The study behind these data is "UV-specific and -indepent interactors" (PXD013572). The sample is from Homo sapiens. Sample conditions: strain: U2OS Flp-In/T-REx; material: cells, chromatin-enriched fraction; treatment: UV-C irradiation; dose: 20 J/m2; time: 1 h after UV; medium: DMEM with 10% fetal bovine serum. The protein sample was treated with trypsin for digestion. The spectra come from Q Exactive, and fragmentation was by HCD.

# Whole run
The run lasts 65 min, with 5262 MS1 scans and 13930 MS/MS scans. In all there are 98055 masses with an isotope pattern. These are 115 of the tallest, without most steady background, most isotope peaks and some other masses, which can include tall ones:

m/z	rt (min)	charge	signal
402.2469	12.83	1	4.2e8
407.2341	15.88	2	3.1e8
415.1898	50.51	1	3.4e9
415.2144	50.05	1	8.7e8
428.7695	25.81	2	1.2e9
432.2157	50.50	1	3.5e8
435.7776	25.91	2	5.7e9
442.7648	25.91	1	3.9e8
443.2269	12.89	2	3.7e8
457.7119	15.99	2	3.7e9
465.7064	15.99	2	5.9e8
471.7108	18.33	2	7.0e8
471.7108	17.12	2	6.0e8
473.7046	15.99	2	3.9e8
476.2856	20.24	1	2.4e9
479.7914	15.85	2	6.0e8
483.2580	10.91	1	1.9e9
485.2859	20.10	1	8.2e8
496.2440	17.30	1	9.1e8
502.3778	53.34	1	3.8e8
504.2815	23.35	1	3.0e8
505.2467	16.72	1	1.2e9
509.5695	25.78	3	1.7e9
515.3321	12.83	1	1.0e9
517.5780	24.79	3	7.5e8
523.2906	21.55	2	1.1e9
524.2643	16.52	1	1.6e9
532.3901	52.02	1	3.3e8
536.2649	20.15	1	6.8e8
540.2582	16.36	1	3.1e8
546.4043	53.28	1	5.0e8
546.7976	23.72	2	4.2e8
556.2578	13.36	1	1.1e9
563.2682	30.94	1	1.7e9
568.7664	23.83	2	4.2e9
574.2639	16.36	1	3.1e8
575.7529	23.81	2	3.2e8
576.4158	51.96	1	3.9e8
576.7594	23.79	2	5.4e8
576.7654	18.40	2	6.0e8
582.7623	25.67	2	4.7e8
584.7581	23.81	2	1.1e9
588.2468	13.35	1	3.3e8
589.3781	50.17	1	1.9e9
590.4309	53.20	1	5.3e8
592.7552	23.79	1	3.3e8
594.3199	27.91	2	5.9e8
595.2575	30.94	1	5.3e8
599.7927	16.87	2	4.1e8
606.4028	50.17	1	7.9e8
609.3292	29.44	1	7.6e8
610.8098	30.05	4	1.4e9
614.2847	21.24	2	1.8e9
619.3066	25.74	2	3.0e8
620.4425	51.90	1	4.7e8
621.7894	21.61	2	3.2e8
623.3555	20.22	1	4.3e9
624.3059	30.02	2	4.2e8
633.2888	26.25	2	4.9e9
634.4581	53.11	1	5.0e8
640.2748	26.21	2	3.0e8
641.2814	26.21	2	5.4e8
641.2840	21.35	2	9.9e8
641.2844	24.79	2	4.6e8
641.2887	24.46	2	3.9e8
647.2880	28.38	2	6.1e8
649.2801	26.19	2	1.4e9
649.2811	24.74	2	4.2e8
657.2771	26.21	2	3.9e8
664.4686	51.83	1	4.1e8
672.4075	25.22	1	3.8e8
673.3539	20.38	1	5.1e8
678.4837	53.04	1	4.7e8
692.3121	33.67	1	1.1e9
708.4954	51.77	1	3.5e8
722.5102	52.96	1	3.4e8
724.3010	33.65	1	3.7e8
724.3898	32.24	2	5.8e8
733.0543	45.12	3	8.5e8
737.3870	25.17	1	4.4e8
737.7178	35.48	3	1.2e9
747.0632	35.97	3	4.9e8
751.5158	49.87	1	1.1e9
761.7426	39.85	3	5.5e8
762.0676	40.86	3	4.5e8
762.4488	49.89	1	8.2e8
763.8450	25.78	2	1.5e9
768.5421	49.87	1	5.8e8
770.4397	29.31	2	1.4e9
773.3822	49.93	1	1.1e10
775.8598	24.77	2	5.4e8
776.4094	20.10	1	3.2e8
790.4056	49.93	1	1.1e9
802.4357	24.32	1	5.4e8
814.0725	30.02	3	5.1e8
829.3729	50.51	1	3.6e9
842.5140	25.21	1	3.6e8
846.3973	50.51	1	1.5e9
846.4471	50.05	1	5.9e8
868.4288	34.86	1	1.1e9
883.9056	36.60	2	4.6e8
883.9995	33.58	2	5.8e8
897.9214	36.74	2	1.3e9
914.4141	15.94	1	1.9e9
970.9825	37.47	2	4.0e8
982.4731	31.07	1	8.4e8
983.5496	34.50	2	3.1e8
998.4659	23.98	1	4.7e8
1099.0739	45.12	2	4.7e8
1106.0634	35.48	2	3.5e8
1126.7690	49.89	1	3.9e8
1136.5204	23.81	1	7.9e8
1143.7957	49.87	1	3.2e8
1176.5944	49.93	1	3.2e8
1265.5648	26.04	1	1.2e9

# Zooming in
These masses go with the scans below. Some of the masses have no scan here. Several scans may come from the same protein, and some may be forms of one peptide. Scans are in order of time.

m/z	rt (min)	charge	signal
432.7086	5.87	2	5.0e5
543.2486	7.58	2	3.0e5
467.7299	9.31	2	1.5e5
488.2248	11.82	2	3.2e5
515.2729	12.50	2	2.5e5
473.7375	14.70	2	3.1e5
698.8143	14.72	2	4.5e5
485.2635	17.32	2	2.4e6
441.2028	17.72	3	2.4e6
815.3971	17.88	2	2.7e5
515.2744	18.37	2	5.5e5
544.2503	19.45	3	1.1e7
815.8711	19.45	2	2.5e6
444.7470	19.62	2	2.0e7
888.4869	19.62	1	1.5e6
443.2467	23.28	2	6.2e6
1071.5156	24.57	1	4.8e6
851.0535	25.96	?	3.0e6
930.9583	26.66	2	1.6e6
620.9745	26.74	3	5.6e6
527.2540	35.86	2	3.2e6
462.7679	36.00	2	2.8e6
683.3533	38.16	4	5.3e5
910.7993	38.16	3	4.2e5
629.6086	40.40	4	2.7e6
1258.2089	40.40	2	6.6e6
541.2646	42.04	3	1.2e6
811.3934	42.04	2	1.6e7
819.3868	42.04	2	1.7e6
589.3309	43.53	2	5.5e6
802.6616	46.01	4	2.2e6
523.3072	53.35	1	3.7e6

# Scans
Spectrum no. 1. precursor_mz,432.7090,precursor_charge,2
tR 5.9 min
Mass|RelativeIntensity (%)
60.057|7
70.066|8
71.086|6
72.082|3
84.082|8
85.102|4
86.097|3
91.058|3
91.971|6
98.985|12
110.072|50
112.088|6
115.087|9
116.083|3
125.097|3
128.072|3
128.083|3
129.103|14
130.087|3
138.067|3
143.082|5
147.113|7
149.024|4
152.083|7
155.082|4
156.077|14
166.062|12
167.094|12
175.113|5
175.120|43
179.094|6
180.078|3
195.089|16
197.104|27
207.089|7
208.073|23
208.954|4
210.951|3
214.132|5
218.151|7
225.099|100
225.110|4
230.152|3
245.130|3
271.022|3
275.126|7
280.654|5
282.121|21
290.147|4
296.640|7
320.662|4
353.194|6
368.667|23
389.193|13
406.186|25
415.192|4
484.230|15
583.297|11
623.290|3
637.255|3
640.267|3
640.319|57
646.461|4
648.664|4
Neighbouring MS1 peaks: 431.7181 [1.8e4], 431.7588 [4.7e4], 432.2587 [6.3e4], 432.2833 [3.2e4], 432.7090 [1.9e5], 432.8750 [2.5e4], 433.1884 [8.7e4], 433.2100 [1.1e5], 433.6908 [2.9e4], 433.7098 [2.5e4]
Peak annotations: {"y1": 175.120, "y2": 290.147, "y4": 484.230, "y5": 583.297, "y6": 640.319, "y6 2+": 320.662, "y7 2+": 389.193, "b2": 225.099, "b3": 282.121, "y6-NH3": 623.290, "b2-H2O": 207.089, "a2": 197.104, "internal HG-CO": 167.094, "internal HG": 195.089, "immonium V": 72.082, "immonium H": 110.072, "immonium R-NH3": 112.088}
Likeliest peptide: SHGVGHDR - near certain
Protein: NF-kappa-B-repressing factor (NKRF, O15226)

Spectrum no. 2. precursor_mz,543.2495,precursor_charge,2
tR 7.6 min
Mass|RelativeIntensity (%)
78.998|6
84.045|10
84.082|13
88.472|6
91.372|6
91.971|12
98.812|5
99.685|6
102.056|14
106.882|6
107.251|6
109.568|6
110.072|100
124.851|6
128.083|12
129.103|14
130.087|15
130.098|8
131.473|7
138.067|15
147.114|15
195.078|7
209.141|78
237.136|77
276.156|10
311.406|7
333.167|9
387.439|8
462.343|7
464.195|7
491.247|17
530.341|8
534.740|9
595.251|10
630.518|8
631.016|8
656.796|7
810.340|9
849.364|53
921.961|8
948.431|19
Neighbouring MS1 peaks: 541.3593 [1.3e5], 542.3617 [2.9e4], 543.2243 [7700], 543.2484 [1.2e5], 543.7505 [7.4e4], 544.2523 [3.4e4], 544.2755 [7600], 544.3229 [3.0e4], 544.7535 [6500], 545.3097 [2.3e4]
Peak annotations: {"y1": 147.114, "y2": 276.156, "y4": 491.247, "y7": 849.364, "y8": 948.431, "b2": 237.136, "b5": 595.251, "b7": 810.340, "y1-H2O": 129.103, "y1-NH3": 130.087, "b3-H2O": 333.167, "a2": 209.141, "parent-NH3 2+": 534.740, "immonium E-H2O": 84.045, "immonium K-NH3": 84.082, "immonium E": 102.056, "immonium H": 110.072}
Likeliest peptide: HVNEDSQEK - near certain
Protein: DNA-directed RNA polymerase II subunit RPB1 (POLR2A, P24928)

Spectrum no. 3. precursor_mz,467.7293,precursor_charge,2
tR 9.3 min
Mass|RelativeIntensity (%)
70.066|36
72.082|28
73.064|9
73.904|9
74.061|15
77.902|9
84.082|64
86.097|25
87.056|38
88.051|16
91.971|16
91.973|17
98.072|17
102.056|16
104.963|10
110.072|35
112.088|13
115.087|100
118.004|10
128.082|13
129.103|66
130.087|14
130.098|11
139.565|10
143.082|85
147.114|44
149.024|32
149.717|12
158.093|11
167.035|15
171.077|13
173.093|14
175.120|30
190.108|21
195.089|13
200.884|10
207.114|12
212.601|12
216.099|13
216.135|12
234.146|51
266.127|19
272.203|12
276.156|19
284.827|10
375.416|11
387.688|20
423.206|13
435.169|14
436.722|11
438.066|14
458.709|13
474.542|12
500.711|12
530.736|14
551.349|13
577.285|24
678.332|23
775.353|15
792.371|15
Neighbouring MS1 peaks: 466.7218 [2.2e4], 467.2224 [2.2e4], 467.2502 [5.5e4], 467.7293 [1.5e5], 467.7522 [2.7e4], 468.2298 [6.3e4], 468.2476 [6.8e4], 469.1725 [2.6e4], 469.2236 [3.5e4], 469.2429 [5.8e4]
Peak annotations: {"y1": 147.114, "y2": 276.156, "y5": 577.285, "y6": 678.332, "y7": 792.371, "b2": 143.082, "y1-H2O": 129.103, "y1-NH3": 130.087, "y7-NH3": 775.353, "y7-H2O 2+": 387.688, "y8-H2O 2+": 423.206, "a2": 115.087, "immonium T": 74.061, "immonium K-NH3": 84.082, "immonium N": 87.056, "immonium E": 102.056}
Likeliest peptide: AANTATEEK - near certain
Protein: Protein ELYS (AHCTF1, Q8WYP5)

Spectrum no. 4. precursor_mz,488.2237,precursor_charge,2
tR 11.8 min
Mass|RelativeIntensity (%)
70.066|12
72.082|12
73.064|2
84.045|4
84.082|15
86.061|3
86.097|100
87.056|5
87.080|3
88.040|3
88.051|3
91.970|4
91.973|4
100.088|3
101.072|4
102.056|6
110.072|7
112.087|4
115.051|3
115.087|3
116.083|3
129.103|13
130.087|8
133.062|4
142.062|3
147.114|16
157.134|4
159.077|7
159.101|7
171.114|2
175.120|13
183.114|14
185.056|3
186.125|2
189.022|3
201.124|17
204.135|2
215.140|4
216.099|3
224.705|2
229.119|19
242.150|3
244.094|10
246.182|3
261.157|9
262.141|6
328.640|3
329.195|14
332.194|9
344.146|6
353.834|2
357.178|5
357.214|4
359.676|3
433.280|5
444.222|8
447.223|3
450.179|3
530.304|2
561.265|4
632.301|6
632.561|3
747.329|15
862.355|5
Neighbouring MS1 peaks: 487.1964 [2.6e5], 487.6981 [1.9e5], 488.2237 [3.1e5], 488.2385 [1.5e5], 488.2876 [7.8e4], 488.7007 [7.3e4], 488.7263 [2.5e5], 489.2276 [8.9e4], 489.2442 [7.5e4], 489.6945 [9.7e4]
Peak annotations: {"y1": 147.114, "y2": 204.135, "y3": 261.157, "y4": 332.194, "y5": 447.223, "y6": 561.265, "y7": 632.301, "y8": 747.329, "y9": 862.355, "b2": 229.119, "b3": 344.146, "y1-H2O": 129.103, "y1-NH3": 130.087, "y2-H2O": 186.125, "a2": 201.124, "internal GG": 115.051, "internal DAG": 244.094, "immonium K-NH3": 84.082, "immonium L/I": 86.097, "immonium N": 87.056, "immonium D": 88.040}
Likeliest peptide: LDDANDAGGK - near certain
Protein: DNA topoisomerase 2-beta (TOP2B, Q02880)

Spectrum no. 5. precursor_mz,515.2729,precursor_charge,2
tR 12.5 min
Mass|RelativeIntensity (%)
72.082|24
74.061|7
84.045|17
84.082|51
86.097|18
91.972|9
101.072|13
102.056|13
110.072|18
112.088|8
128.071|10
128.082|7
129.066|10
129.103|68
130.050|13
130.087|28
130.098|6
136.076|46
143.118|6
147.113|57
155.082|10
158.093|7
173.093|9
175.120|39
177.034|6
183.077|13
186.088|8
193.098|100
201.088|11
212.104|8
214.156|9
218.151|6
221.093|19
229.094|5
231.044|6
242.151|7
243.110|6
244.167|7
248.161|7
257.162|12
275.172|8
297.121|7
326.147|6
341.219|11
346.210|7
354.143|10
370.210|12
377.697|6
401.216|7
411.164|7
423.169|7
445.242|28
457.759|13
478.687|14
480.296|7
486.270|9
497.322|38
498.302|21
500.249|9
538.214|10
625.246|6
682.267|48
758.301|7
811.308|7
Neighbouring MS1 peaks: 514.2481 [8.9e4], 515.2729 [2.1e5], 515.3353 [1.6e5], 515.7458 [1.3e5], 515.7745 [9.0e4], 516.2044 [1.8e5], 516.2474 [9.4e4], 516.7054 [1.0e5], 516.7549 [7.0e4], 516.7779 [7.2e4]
Peak annotations: {"y1": 147.113, "y2": 248.161, "y8 2+": 457.759, "y1-H2O": 129.103, "y1-NH3": 130.087, "b6-H2O 2+": 326.147, "immonium T": 74.061, "immonium Q-NH3": 84.045, "immonium K-NH3": 84.082, "immonium L/I": 86.097, "immonium Q": 101.072, "immonium R-NH3": 112.088}
Likeliest peptide: DGQDRPLTK - very likely
Protein: Pleckstrin homology domain-containing family A member 5 (PLEKHA5, Q9HAU0)

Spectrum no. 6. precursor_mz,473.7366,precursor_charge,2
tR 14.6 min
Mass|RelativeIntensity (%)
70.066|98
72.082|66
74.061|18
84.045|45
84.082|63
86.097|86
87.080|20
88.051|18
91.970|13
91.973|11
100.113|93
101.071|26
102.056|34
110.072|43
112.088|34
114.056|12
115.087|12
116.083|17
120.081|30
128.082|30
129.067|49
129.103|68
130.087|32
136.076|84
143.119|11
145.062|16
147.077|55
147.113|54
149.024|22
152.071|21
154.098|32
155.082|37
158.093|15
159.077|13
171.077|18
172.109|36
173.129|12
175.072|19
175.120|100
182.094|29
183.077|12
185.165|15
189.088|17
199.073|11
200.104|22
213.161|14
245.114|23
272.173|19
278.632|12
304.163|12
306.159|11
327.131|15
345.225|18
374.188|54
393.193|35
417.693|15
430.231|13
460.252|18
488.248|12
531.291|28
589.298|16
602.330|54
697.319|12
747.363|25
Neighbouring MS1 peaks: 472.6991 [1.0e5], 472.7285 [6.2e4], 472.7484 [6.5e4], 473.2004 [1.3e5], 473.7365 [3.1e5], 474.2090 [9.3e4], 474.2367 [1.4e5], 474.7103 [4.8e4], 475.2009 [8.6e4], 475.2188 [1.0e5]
Peak annotations: {"y1": 175.120, "y3": 345.225, "y4": 460.252, "y5": 531.291, "y6": 602.330, "b2": 129.067, "y1-NH3": 158.093, "b4-H2O": 327.131, "a2": 101.071, "immonium V": 72.082, "immonium E-H2O": 84.045, "immonium E": 102.056, "immonium R-NH3": 112.088}
Likeliest peptide: AGSEAADVAR - very likely
Protein: A-kinase anchor protein 5 (AKAP5, P24588)

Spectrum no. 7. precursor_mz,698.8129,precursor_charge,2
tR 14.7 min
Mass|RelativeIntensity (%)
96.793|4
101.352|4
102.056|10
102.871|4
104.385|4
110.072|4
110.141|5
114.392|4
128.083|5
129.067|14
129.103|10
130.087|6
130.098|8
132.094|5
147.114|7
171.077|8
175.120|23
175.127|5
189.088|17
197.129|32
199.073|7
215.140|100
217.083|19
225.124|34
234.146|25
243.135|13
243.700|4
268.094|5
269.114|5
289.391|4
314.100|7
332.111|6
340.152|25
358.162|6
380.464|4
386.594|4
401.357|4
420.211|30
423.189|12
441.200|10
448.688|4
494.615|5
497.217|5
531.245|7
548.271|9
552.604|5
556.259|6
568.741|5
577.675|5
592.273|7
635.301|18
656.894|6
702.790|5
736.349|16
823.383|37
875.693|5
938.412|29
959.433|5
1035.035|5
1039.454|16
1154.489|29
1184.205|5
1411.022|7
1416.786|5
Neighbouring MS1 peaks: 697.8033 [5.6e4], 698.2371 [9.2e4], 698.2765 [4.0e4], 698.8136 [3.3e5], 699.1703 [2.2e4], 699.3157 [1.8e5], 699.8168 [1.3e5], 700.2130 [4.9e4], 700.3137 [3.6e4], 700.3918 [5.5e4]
Peak annotations: {"y1": 147.114, "y2": 234.146, "y4": 420.211, "y5": 548.271, "y6": 635.301, "y7": 736.349, "y8": 823.383, "y9": 938.412, "y10": 1039.454, "y11": 1154.489, "b2": 243.135, "b3": 358.162, "y1-H2O": 129.103, "y1-NH3": 130.087, "y5-NH3": 531.245, "y11-H2O 2+": 568.741, "b2-H2O": 225.124, "b3-H2O": 340.152, "b4-H2O": 441.200, "a1": 102.056, "a2": 215.140, "internal ST-H2O": 171.077, "internal ST": 189.088, "internal DT-H2O": 199.073, "internal DT": 217.083, "internal DTD-H2O": 314.100, "internal DTD": 332.111}
Likeliest peptide: EIDTDSTSQGESK - near certain
Protein: E3 SUMO-protein ligase RanBP2 (RANBP2, P49792)

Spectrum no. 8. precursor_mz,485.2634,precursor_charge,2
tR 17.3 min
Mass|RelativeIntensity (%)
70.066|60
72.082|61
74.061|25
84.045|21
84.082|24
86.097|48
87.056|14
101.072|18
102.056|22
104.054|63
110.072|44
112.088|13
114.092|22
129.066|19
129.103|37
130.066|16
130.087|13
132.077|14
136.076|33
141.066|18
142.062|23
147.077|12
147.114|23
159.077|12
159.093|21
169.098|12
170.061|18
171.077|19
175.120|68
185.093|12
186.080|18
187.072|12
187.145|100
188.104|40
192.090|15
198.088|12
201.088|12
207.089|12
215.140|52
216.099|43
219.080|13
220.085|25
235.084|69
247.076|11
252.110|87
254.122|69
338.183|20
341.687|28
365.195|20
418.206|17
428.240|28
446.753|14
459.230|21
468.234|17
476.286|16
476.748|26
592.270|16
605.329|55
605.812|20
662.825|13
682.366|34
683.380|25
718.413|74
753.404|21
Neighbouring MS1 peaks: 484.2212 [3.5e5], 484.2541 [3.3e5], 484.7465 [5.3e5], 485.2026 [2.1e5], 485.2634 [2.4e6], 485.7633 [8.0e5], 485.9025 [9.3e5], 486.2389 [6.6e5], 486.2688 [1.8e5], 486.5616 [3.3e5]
Peak annotations: {"y1": 175.120, "y4": 476.286, "y5": 605.329, "y6": 718.413, "y7 2+": 428.240, "b2": 252.110, "b3": 365.195, "b2-NH3": 235.084, "a1": 87.056, "parent-NH3 2+": 476.748, "immonium T": 74.061, "immonium E-H2O": 84.045, "immonium L/I": 86.097, "immonium E": 102.056, "immonium H": 110.072, "immonium R-NH3": 112.088}
Likeliest peptide: NHLETLSR - near certain
Protein: M-phase phosphoprotein 8 (MPHOSPH8, Q99549)

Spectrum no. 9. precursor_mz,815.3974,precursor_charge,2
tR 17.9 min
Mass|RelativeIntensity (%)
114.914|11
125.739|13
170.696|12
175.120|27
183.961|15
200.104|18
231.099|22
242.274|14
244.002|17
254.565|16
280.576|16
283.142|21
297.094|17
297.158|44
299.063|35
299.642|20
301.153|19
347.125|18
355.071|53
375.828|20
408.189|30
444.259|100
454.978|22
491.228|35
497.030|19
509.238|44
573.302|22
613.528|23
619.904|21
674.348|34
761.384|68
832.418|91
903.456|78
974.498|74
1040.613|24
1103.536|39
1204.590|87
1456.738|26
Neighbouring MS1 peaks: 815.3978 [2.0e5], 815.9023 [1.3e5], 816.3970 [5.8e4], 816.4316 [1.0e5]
Peak annotations: {"y1": 175.120, "y4": 444.259, "y5": 573.302, "y6": 674.348, "y7": 761.384, "y8": 832.418, "y9": 903.456, "y10": 974.498, "y11": 1103.536, "y12": 1204.590, "b4-H2O": 408.189, "b5-H2O": 509.238, "internal AQ": 200.104, "internal TE": 231.099, "internal AQT-H2O": 283.142, "internal PAQ": 297.158, "internal AQT": 301.153}
Likeliest peptide: EPAQTEAAASTEPATR - near certain
Protein: ATP-dependent RNA helicase DDX51 (DDX51, Q8N8A6)

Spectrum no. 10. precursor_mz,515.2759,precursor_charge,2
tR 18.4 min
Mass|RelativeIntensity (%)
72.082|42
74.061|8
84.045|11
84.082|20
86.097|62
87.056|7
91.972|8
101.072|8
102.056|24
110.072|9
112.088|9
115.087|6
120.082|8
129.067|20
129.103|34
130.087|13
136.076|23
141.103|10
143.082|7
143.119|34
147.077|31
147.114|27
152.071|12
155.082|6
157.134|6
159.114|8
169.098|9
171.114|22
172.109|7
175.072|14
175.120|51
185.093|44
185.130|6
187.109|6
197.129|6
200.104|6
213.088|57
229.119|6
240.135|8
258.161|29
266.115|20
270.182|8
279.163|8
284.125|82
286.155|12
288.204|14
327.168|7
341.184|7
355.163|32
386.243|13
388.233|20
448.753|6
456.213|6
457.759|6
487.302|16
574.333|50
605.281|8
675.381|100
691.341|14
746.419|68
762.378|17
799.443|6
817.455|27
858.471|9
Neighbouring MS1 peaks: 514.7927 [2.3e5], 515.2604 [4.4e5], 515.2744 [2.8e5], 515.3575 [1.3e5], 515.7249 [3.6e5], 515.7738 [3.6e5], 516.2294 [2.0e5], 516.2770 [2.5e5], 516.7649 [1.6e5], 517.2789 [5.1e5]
Peak annotations: {"y1": 175.120, "y4": 388.233, "y5": 487.302, "y6": 574.333, "y7": 675.381, "y8": 746.419, "y9": 817.455, "y10 2+": 457.759, "b2": 213.088, "b3": 284.125, "b4": 355.163, "b5": 456.213, "y9-H2O": 799.443, "y10-H2O 2+": 448.753, "b3-H2O": 266.115, "a2": 185.093, "a4": 327.168, "internal AA-CO": 115.087, "internal PA-CO": 141.103, "internal AA": 143.082, "internal VA-CO": 143.119, "internal SV-CO": 159.114, "internal PA": 169.098, "internal VA": 171.114, "internal SV": 187.109, "internal PAA": 240.135, "internal PAAT": 341.184, "immonium V": 72.082, "immonium T": 74.061, "immonium R-NH3": 112.088}
Likeliest peptide: DPAATSVAAAR - near certain
Protein: Ubiquitin-conjugating enzyme E2 C (UBE2C, O00762)

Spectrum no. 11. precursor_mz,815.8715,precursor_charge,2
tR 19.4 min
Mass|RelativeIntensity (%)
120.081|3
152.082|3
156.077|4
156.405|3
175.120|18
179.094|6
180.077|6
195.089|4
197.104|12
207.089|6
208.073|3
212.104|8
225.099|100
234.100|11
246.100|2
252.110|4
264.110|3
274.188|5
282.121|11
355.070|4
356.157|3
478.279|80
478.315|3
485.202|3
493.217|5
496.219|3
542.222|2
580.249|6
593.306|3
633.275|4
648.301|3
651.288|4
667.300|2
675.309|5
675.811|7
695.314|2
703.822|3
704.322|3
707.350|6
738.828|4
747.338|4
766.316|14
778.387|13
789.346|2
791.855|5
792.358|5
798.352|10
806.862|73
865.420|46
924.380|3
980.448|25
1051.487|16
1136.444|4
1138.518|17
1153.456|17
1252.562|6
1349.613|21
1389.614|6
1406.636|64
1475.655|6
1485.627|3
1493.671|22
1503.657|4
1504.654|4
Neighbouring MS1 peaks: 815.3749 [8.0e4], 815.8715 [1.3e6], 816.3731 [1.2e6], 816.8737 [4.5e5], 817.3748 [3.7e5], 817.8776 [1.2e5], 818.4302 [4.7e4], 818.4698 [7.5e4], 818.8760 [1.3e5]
Peak annotations: {"y1": 175.120, "y2": 274.188, "y4": 478.279, "y5": 593.306, "y6": 707.350, "y7": 778.387, "y8": 865.420, "y9": 980.448, "y10": 1051.487, "y11": 1138.518, "y12": 1252.562, "y13": 1349.613, "y13 2+": 675.309, "y14": 1406.636, "y14 2+": 703.822, "y15": 1493.671, "y15 2+": 747.338, "b2": 225.099, "b3": 282.121, "b5": 493.217, "b6": 580.249, "b7": 651.288, "b8": 766.316, "b10": 924.380, "b12": 1153.456, "y14-NH3": 1389.614, "y14-NH3 2+": 695.314, "y15-H2O": 1475.655, "y15-NH3 2+": 738.828, "b2-H2O": 207.089, "b3-H2O": 264.110, "b7-H2O": 633.275, "a2": 197.104, "parent-H2O 2+": 806.862, "internal PN": 212.104, "internal SGPN": 356.157, "internal PNSAD": 485.202, "immonium F": 120.081, "y13 2+ M+1": 675.811, "y14 2+ M+1": 704.322}
Likeliest peptide: HSGPNSADSANDGFVR - near certain
Protein: Heterogeneous nuclear ribonucleoprotein F (HNRNPF, P52597)

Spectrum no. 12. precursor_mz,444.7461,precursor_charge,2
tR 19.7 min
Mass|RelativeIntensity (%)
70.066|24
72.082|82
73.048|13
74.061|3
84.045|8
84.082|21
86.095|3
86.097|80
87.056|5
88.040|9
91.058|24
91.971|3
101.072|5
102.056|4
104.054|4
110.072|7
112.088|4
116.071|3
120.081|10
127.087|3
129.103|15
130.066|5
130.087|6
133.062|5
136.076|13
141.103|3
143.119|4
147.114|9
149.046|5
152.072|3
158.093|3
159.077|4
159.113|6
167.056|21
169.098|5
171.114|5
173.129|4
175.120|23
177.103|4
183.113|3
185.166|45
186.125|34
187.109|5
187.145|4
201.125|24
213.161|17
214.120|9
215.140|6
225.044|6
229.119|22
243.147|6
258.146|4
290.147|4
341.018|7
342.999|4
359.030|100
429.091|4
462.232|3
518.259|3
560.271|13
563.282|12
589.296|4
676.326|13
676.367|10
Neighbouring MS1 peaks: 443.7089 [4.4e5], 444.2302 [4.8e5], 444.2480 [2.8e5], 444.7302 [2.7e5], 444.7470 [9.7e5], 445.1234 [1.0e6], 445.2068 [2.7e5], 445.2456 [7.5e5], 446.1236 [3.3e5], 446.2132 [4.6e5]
Peak annotations: {"y1": 175.120, "y2": 290.147, "y4": 518.259, "y5": 589.296, "y6": 676.326, "b2": 213.161, "y1-NH3": 158.093, "a2": 185.166, "internal SAV": 258.146, "immonium V": 72.082, "immonium E-H2O": 84.045, "immonium L/I": 86.097, "immonium D": 88.040, "immonium E": 102.056, "immonium R-NH3": 112.088}
Likeliest peptide: VLSAVEDR - near certain
Protein: E3 ubiquitin-protein ligase TRIM47 (TRIM47, Q96LD4)

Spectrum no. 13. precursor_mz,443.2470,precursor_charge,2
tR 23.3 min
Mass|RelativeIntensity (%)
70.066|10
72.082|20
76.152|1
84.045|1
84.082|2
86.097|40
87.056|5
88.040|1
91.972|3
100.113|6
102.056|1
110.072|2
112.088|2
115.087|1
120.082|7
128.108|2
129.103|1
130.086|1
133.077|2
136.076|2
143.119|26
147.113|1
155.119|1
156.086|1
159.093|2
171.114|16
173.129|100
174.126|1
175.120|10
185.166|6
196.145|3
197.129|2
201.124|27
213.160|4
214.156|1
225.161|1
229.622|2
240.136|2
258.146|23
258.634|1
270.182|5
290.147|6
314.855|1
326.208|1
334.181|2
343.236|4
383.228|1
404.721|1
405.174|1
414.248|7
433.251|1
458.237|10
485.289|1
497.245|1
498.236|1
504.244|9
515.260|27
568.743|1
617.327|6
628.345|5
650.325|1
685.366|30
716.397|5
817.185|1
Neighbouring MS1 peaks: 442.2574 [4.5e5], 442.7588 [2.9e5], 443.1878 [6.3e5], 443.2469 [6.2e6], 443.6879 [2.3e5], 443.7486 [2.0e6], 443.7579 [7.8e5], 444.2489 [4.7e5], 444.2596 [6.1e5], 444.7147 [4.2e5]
Peak annotations: {"y1": 175.120, "y4": 458.237, "y4 2+": 229.622, "y5": 515.260, "y6": 628.345, "y7": 685.366, "b2": 201.124, "b3": 258.146, "y5-H2O": 497.245, "y5-NH3": 498.236, "y7-H2O 2+": 334.181, "b3-H2O": 240.136, "a2": 173.129, "internal LG-CO": 143.119, "internal LG": 171.114, "immonium P": 70.066, "immonium E-H2O": 84.045, "immonium L/I": 86.097, "immonium E": 102.056, "immonium R-NH3": 112.088}
Likeliest peptide: SLGLGPGER - near certain
Protein: S1 RNA-binding domain-containing protein 1 (SRBD1, Q8N5C6)

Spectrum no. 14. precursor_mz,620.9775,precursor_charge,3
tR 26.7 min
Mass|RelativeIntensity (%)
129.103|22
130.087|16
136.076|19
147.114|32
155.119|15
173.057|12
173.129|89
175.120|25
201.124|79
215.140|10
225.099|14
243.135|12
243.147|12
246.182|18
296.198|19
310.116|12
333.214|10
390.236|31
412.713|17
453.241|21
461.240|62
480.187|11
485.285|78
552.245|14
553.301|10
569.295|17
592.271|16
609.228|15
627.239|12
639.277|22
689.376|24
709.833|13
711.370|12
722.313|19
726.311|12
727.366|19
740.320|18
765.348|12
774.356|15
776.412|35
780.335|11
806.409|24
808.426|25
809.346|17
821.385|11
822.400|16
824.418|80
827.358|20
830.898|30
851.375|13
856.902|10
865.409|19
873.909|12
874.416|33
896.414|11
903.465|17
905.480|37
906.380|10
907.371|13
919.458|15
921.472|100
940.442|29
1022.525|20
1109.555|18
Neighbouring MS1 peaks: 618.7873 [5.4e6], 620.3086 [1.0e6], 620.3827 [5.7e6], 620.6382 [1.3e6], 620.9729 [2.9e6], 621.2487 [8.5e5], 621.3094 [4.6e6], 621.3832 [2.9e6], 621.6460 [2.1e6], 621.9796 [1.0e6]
Peak annotations: {"y1": 147.114, "y2": 246.182, "y3": 333.214, "y4": 390.236, "y5": 553.301, "y7": 711.370, "y8": 824.418, "y8 2+": 412.713, "y9": 921.472, "y9 2+": 461.240, "y10": 1022.525, "y11": 1109.555, "y14 2+": 709.833, "y15 2+": 774.356, "y16 2+": 830.898, "y17 2+": 874.416, "b2": 201.124, "b9": 940.442, "y1-H2O": 129.103, "y1-NH3": 130.087, "y8-H2O": 806.409, "y9-H2O": 903.465, "y15-H2O 2+": 765.348, "y17-H2O 2+": 865.409, "b3-H2O": 296.198, "b8-H2O": 821.385, "a2": 173.129, "internal GD": 173.057, "internal LE-CO": 215.140, "internal HS": 225.099, "internal LE": 243.135, "internal GDH": 310.116, "immonium Y": 136.076}
Likeliest peptide: LSLEGDHSTPP(ox)SAYGSVK - likely
Protein: Annexin A2 (ANXA2, P07355) (or a close relative), if the peptide is right

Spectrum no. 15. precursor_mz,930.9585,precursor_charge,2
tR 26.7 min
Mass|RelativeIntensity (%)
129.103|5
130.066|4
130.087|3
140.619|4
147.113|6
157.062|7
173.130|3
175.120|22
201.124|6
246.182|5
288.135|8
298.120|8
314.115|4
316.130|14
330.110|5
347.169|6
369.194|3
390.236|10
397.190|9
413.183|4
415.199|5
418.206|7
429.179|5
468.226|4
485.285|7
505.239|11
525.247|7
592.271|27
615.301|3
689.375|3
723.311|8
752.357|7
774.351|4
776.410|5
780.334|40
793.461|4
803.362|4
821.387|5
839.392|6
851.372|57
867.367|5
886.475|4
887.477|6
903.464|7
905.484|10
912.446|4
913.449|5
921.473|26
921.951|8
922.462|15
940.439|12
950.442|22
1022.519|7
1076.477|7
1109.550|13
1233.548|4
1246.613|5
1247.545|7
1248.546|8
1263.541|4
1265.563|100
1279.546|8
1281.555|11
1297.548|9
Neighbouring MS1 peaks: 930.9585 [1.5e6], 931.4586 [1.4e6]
Peak annotations: {"y1": 147.113, "y2": 246.182, "y4": 390.236, "y9": 921.473, "y10": 1022.519, "y11": 1109.550, "y12": 1246.613, "y15 2+": 774.351, "b2": 201.124, "b6": 615.301, "b7": 752.357, "b8": 839.392, "b9": 940.439, "y1-H2O": 129.103, "y1-NH3": 130.087, "y9-H2O": 903.464, "b8-H2O": 821.387, "a2": 173.130, "a9": 912.446, "parent-H2O 2+": 921.951}
Likeliest peptide: LSLEGDHSTP(ox)PSAYGSVK - long shot or LSLEGDHSTPP(ox)SAYGSVK - long shot
Protein: Annexin A2 (ANXA2, P07355) (or a close relative), if the peptide is right

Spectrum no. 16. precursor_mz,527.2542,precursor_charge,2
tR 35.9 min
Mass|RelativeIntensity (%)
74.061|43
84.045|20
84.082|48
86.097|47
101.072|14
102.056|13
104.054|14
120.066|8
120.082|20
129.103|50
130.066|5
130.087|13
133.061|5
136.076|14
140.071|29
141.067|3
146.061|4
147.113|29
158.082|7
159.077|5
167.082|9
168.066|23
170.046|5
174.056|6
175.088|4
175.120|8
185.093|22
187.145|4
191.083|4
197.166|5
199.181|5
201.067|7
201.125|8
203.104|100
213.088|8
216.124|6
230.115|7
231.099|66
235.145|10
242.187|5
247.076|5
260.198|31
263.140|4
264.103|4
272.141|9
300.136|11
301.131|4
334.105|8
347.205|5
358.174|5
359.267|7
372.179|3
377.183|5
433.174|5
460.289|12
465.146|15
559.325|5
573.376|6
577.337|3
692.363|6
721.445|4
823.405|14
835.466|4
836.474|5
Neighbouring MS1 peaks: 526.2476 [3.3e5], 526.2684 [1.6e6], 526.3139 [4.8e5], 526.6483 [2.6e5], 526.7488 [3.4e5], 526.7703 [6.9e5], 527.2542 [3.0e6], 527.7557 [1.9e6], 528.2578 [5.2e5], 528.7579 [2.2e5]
Peak annotations: {"y1": 147.113, "y2": 260.198, "y3": 359.267, "y4": 577.337, "y5": 692.363, "y6": 823.405, "b2": 231.099, "y1-H2O": 129.103, "y1-NH3": 130.087, "y2-H2O": 242.187, "y4-H2O": 559.325, "b2-H2O": 213.088, "a1": 74.061, "a2": 203.104, "internal MD": 247.076, "internal DW(diox)": 334.105, "internal DW(diox)V": 433.174, "internal MDW(diox)": 465.146, "immonium E-H2O": 84.045, "immonium K-NH3": 84.082, "immonium L/I": 86.097, "immonium E": 102.056, "immonium M": 104.054}
Likeliest peptide: TEMDW(diox)VLK - very likely
Protein: Heterogeneous nuclear ribonucleoprotein F (HNRNPF, P52597)

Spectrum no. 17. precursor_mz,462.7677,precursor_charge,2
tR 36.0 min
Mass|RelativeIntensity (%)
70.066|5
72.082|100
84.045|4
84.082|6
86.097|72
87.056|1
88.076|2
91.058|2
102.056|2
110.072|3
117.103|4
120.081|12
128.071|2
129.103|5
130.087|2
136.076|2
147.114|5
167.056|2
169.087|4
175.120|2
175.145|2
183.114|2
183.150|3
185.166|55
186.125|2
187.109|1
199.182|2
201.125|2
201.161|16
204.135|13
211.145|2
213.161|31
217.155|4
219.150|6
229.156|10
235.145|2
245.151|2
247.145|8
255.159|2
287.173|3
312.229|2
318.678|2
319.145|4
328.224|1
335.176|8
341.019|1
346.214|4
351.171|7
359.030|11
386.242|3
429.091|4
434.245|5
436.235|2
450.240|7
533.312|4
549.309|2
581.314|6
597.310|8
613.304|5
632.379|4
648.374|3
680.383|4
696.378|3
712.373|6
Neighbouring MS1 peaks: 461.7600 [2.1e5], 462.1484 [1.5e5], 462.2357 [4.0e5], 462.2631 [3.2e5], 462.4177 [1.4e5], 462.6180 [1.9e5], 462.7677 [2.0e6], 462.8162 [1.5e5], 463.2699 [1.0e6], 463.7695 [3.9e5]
Peak annotations: none
Likeliest peptide: none found

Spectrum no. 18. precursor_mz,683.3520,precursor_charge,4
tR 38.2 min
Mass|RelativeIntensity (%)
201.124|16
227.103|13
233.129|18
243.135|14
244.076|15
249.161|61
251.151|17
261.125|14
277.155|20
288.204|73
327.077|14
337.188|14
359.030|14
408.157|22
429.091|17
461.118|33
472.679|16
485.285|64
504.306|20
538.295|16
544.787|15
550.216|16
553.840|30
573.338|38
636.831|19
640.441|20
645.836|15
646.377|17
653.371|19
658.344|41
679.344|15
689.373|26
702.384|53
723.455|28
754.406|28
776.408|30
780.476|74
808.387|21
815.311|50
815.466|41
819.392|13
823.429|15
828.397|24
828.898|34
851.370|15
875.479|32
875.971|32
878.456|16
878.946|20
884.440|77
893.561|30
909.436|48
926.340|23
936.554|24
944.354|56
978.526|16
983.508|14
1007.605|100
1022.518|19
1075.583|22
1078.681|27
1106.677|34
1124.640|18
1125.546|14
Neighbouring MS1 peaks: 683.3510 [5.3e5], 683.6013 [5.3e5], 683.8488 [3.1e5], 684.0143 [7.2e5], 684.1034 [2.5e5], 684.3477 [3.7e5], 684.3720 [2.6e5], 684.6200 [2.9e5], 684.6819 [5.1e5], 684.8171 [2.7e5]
Peak annotations: {"y2": 288.204, "y5": 573.338, "y6": 702.384, "y7": 815.466, "y8": 978.526, "y9": 1075.583, "y9 2+": 538.295, "b2": 251.151, "b12 2+": 645.836, "b15 2+": 828.397, "b10-H2O 2+": 544.787, "b12-H2O 2+": 636.831, "b15-H2O 2+": 819.392, "internal PSYSD": 550.216, "b15 2+ M+1": 828.898}
Likeliest peptide: HLFVHIGQSSPSYSDPYLEAVDIR - very likely
Protein: Transcriptional enhancer factor TEF-3 (TEAD4, Q15561)

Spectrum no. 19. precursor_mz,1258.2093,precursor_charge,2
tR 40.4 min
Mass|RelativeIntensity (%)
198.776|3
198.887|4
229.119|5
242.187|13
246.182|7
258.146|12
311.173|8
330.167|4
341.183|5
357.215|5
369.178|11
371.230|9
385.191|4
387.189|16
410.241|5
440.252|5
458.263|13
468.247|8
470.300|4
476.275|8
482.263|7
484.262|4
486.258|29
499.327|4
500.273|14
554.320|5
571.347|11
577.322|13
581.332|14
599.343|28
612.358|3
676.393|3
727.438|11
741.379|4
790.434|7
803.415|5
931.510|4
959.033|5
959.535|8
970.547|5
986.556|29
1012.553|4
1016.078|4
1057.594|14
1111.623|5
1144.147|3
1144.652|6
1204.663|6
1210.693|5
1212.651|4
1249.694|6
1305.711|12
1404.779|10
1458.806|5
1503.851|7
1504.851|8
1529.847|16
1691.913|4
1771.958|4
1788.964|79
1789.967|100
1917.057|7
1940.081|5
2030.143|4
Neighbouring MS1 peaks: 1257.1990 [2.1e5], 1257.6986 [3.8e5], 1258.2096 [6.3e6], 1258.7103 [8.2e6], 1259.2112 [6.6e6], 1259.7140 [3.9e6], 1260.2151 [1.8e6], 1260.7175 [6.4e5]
Peak annotations: {"y2": 246.182, "y4": 476.275, "y5": 577.322, "y6": 676.393, "y7": 790.434, "y9": 986.556, "y10": 1057.594, "y11": 1204.663, "y12": 1305.711, "y13": 1404.779, "y14": 1503.851, "y16": 1691.913, "y17": 1788.964, "y18": 1917.057, "y18 2+": 959.033, "y19": 2030.143, "y22 2+": 1144.147, "b2": 229.119, "b3": 330.167, "b4": 387.189, "b5": 486.258, "b6": 599.343, "b7": 727.438, "b10": 1012.553, "b11": 1111.623, "b12": 1210.693, "b14": 1458.806, "b15": 1529.847, "y3-H2O": 357.215, "y4-H2O": 458.263, "b4-H2O": 369.178, "b5-H2O": 468.247, "b6-H2O": 581.332, "a6": 571.347, "parent-NH3 2+": 1249.694, "internal LK": 242.187, "internal TGV": 258.146, "internal PVN": 311.173, "internal TGVL": 371.230, "internal PGMV": 385.191, "internal PVNV": 410.241, "internal PGMVV": 484.262, "y18 2+ M+1": 959.535, "y22 2+ M+1": 1144.652, "y14 M+1": 1504.851, "y17 M+1": 1789.967}
Likeliest peptide: VETGVLKPGMVVTFAPVNVTTEVK - near certain
Protein: Elongation factor 1-alpha 1 (EEF1A1, P68104) (or a close relative)

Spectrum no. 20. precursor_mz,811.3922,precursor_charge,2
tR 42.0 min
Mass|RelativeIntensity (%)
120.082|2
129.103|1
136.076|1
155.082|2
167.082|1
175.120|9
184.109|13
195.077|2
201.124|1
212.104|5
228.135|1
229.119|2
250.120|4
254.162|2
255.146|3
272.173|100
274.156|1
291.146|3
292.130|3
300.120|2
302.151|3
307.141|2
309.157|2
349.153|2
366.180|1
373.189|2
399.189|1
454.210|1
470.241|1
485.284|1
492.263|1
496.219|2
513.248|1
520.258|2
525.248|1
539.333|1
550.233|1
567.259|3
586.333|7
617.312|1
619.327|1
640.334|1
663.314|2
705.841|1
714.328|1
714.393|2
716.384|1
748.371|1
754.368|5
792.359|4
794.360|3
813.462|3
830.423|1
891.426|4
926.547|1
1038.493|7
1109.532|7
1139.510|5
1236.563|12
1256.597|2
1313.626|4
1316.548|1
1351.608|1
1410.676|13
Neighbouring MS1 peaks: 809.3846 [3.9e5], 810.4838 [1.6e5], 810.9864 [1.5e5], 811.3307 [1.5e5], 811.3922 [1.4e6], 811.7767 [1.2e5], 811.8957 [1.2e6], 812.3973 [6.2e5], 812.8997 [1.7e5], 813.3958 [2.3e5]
Peak annotations: {"y1": 175.120, "y2": 272.173, "y5": 663.314, "y6": 792.359, "y7": 891.426, "y8": 1038.493, "y9": 1109.532, "y10": 1256.597, "y11": 1313.626, "y12": 1410.676, "y12 2+": 705.841, "y13 2+": 754.368, "b2": 212.104, "b3": 309.157, "b4": 366.180, "b5": 513.248, "b8": 830.423, "y2-H2O": 254.162, "y2-NH3": 255.146, "b2-NH3": 195.077, "b3-H2O": 291.146, "b3-NH3": 292.130, "b4-NH3": 349.153, "b5-NH3": 496.219, "b6-NH3": 567.259, "b7-NH3": 714.328, "a2": 184.109, "internal PG": 155.082, "internal VE-CO": 201.124, "internal VE": 229.119, "internal PGF": 302.151, "internal PGFA": 373.189, "internal PPGFA": 470.241, "internal PGFAF": 520.258, "internal PPGFAF": 617.312, "internal PGFAFV": 619.327, "immonium F": 120.082}
Likeliest peptide: NPPGFAFVEFEDPR - near certain
Protein: Serine/arginine-rich splicing factor 3 (SRSF3, P84103) (or a close relative)

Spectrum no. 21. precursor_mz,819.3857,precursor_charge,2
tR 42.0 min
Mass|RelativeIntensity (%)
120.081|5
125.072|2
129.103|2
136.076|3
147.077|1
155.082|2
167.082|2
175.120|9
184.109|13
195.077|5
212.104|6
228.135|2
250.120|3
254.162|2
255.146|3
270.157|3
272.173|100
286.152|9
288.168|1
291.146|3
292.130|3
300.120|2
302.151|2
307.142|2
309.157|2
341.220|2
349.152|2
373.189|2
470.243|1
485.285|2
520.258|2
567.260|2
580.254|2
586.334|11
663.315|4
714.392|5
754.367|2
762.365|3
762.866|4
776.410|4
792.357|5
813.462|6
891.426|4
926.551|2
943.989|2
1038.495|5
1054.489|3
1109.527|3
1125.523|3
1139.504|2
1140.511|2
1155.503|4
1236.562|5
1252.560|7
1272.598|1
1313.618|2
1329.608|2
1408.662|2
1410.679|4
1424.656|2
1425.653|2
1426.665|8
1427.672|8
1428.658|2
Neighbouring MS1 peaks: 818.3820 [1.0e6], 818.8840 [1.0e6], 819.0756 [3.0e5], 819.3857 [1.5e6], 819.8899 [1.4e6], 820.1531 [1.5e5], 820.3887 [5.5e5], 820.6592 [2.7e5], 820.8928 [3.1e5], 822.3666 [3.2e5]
Peak annotations: none
Likeliest peptide: unknown

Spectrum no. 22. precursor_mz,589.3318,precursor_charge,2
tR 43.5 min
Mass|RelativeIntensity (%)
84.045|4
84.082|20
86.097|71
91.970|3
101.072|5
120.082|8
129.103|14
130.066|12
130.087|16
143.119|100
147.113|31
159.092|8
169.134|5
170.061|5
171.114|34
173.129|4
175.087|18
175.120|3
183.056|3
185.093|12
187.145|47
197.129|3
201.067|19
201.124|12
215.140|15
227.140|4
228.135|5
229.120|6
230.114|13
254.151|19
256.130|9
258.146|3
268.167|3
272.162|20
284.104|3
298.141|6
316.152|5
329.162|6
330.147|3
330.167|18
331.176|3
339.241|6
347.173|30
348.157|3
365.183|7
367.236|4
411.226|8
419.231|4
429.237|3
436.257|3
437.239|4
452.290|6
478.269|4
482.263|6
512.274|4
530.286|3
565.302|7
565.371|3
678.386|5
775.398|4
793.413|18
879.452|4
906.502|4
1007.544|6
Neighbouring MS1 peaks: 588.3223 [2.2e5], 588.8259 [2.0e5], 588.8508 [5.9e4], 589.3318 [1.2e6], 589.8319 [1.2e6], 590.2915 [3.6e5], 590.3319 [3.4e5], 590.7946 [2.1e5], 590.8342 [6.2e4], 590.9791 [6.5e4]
Peak annotations: {"y1": 147.113, "y2": 365.183, "y3": 478.269, "y4": 565.302, "y5": 678.386, "y6": 793.413, "y7": 906.502, "y8": 1007.544, "b2": 171.114, "b3": 272.162, "y1-H2O": 129.103, "y1-NH3": 130.087, "y2-H2O": 347.173, "y2-NH3": 348.157, "y6-H2O": 775.398, "b3-H2O": 254.151, "b4-H2O": 367.236, "b5-H2O": 482.263, "a2": 143.119, "internal IS-CO": 173.129, "internal IT-CO": 187.145, "internal IT-H2O": 197.129, "internal IS": 201.124, "internal IT": 215.140, "internal ID": 229.120, "internal DIS-H2O": 298.141, "internal DIS": 316.152, "internal TID": 330.167, "internal IDIS": 429.237, "immonium K-NH3": 84.082, "immonium L/I": 86.097, "immonium W": 159.092}
Likeliest peptide: GITIDISLW(diox)K - very likely
Protein: Elongation factor 1-alpha 1 (EEF1A1, P68104) (or a close relative)

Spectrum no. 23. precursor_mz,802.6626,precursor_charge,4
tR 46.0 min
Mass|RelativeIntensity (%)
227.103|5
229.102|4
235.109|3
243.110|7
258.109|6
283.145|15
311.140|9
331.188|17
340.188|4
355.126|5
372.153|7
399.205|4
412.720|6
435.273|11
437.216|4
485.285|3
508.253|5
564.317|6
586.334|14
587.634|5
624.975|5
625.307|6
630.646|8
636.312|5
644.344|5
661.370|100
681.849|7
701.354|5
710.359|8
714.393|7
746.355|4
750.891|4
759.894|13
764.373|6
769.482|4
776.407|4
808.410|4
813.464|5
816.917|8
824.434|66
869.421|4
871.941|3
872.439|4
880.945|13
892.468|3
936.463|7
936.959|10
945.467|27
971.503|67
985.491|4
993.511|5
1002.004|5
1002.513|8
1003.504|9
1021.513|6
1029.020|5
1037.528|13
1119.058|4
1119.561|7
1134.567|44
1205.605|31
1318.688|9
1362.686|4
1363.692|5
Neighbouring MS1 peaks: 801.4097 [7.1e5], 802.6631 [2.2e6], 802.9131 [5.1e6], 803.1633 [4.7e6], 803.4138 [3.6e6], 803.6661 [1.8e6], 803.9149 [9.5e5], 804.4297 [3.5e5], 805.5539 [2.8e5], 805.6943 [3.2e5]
Peak annotations: {"y3": 435.273, "y4": 564.317, "y5": 661.370, "y5 2+": 331.188, "y6": 824.434, "y6 2+": 412.720, "y7": 971.503, "y8": 1134.567, "y9": 1205.605, "y10": 1318.688, "b4": 437.216, "b5": 508.253, "b6": 636.312, "b7": 764.373, "b8": 892.468, "b9": 1021.513, "b11 2+": 625.307, "b12": 1362.686, "b12 2+": 681.849, "b13 2+": 710.359, "b14 2+": 759.894, "b15 2+": 816.917, "b16 2+": 880.945, "b16 3+": 587.634, "b17 2+": 945.467, "b17 3+": 630.646, "b18 2+": 1002.004, "b19 2+": 1037.528, "b20 2+": 1119.058, "y5-NH3": 644.344, "b7-H2O": 746.355, "b9-H2O": 1003.504, "b13-H2O 2+": 701.354, "b14-H2O 2+": 750.891, "b15-NH3 2+": 808.410, "b16-H2O 2+": 871.941, "b16-NH3 2+": 872.439, "b17-H2O 2+": 936.463, "b17-NH3 2+": 936.959, "b19-NH3 2+": 1029.020, "a9": 993.511, "internal EP": 227.103, "internal PM": 229.102, "internal AY": 235.109, "internal NQ": 243.110, "internal QE": 258.109, "internal YF-CO": 283.145, "internal YF": 311.140, "internal PEL": 340.188, "internal NQE": 372.153, "internal PMIG": 399.205, "b18 2+ M+1": 1002.513, "b20 2+ M+1": 1119.561, "b12 M+1": 1363.692}
Likeliest peptide: EGIHAQQKEPMIGVNQELAYFYPELFR - near certain
Protein: Alpha-S1-casein (CSN1S1, P02662, Bos taurus), a common contaminant

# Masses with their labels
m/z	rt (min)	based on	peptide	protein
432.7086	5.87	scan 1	SHGVGHDR	NKRF
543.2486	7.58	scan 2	HVNEDSQEK	POLR2A
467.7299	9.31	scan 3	AANTATEEK	AHCTF1
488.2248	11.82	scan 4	LDDANDAGGK	TOP2B
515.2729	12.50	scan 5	DGQDRPLTK	PLEKHA5
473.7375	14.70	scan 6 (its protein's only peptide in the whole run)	AGSEAADVAR	AKAP5 (rests on one peptide)
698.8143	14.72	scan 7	EIDTDSTSQGESK	RANBP2
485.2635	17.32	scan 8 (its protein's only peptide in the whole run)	NHLETLSR	MPHOSPH8 (rests on one peptide)
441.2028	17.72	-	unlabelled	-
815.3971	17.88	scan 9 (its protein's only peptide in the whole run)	EPAQTEAAASTEPATR	DDX51 (rests on one peptide)
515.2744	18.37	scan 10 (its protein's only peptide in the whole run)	DPAATSVAAAR	UBE2C (rests on one peptide)
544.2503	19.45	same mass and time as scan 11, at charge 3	HSGPNSADSANDGFVR	HNRNPF
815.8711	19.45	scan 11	HSGPNSADSANDGFVR	HNRNPF
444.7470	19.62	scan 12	VLSAVEDR	TRIM47
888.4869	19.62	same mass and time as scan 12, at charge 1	VLSAVEDR	TRIM47
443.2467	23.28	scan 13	SLGLGPGER	SRBD1
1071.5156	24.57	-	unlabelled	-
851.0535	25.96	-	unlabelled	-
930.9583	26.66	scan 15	LSLEGDHSTP(ox)PSAYGSVK (only a guess)	ANXA2 (or a close relative), if the peptide is right
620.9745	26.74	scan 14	LSLEGDHSTPP(ox)SAYGSVK (uncertain)	ANXA2 (or a close relative), if the peptide is right
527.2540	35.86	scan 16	TEMDW(diox)VLK	HNRNPF
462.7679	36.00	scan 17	unlabelled	-
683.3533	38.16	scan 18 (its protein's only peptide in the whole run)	HLFVHIGQSSPSYSDPYLEAVDIR	TEAD4 (rests on one peptide)
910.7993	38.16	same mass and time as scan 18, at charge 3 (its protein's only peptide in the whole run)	HLFVHIGQSSPSYSDPYLEAVDIR	TEAD4 (rests on one peptide)
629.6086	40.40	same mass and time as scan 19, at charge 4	VETGVLKPGMVVTFAPVNVTTEVK	EEF1A1 (or a close relative)
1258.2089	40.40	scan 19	VETGVLKPGMVVTFAPVNVTTEVK	EEF1A1 (or a close relative)
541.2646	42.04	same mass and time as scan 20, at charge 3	NPPGFAFVEFEDPR	SRSF3 (or a close relative)
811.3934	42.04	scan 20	NPPGFAFVEFEDPR	SRSF3 (or a close relative)
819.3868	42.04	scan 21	unlabelled	-
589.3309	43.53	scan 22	GITIDISLW(diox)K	EEF1A1 (or a close relative)
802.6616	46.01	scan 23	EGIHAQQKEPMIGVNQELAYFYPELFR	CSN1S1 of Bos taurus, a contaminant
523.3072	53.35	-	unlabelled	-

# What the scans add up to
- Scans 11 and 16: 2 peptides of Heterogeneous nuclear ribonucleoprotein F (HNRNPF, P52597). These scans cover residues 91-114 of its 415 residues.
- Scans 19 and 22: 2 peptides of Elongation factor 1-alpha 1 (EEF1A1, P68104). These scans cover residues 70-79 and 267-290 of its 462 residues. Each could also come from a close relative.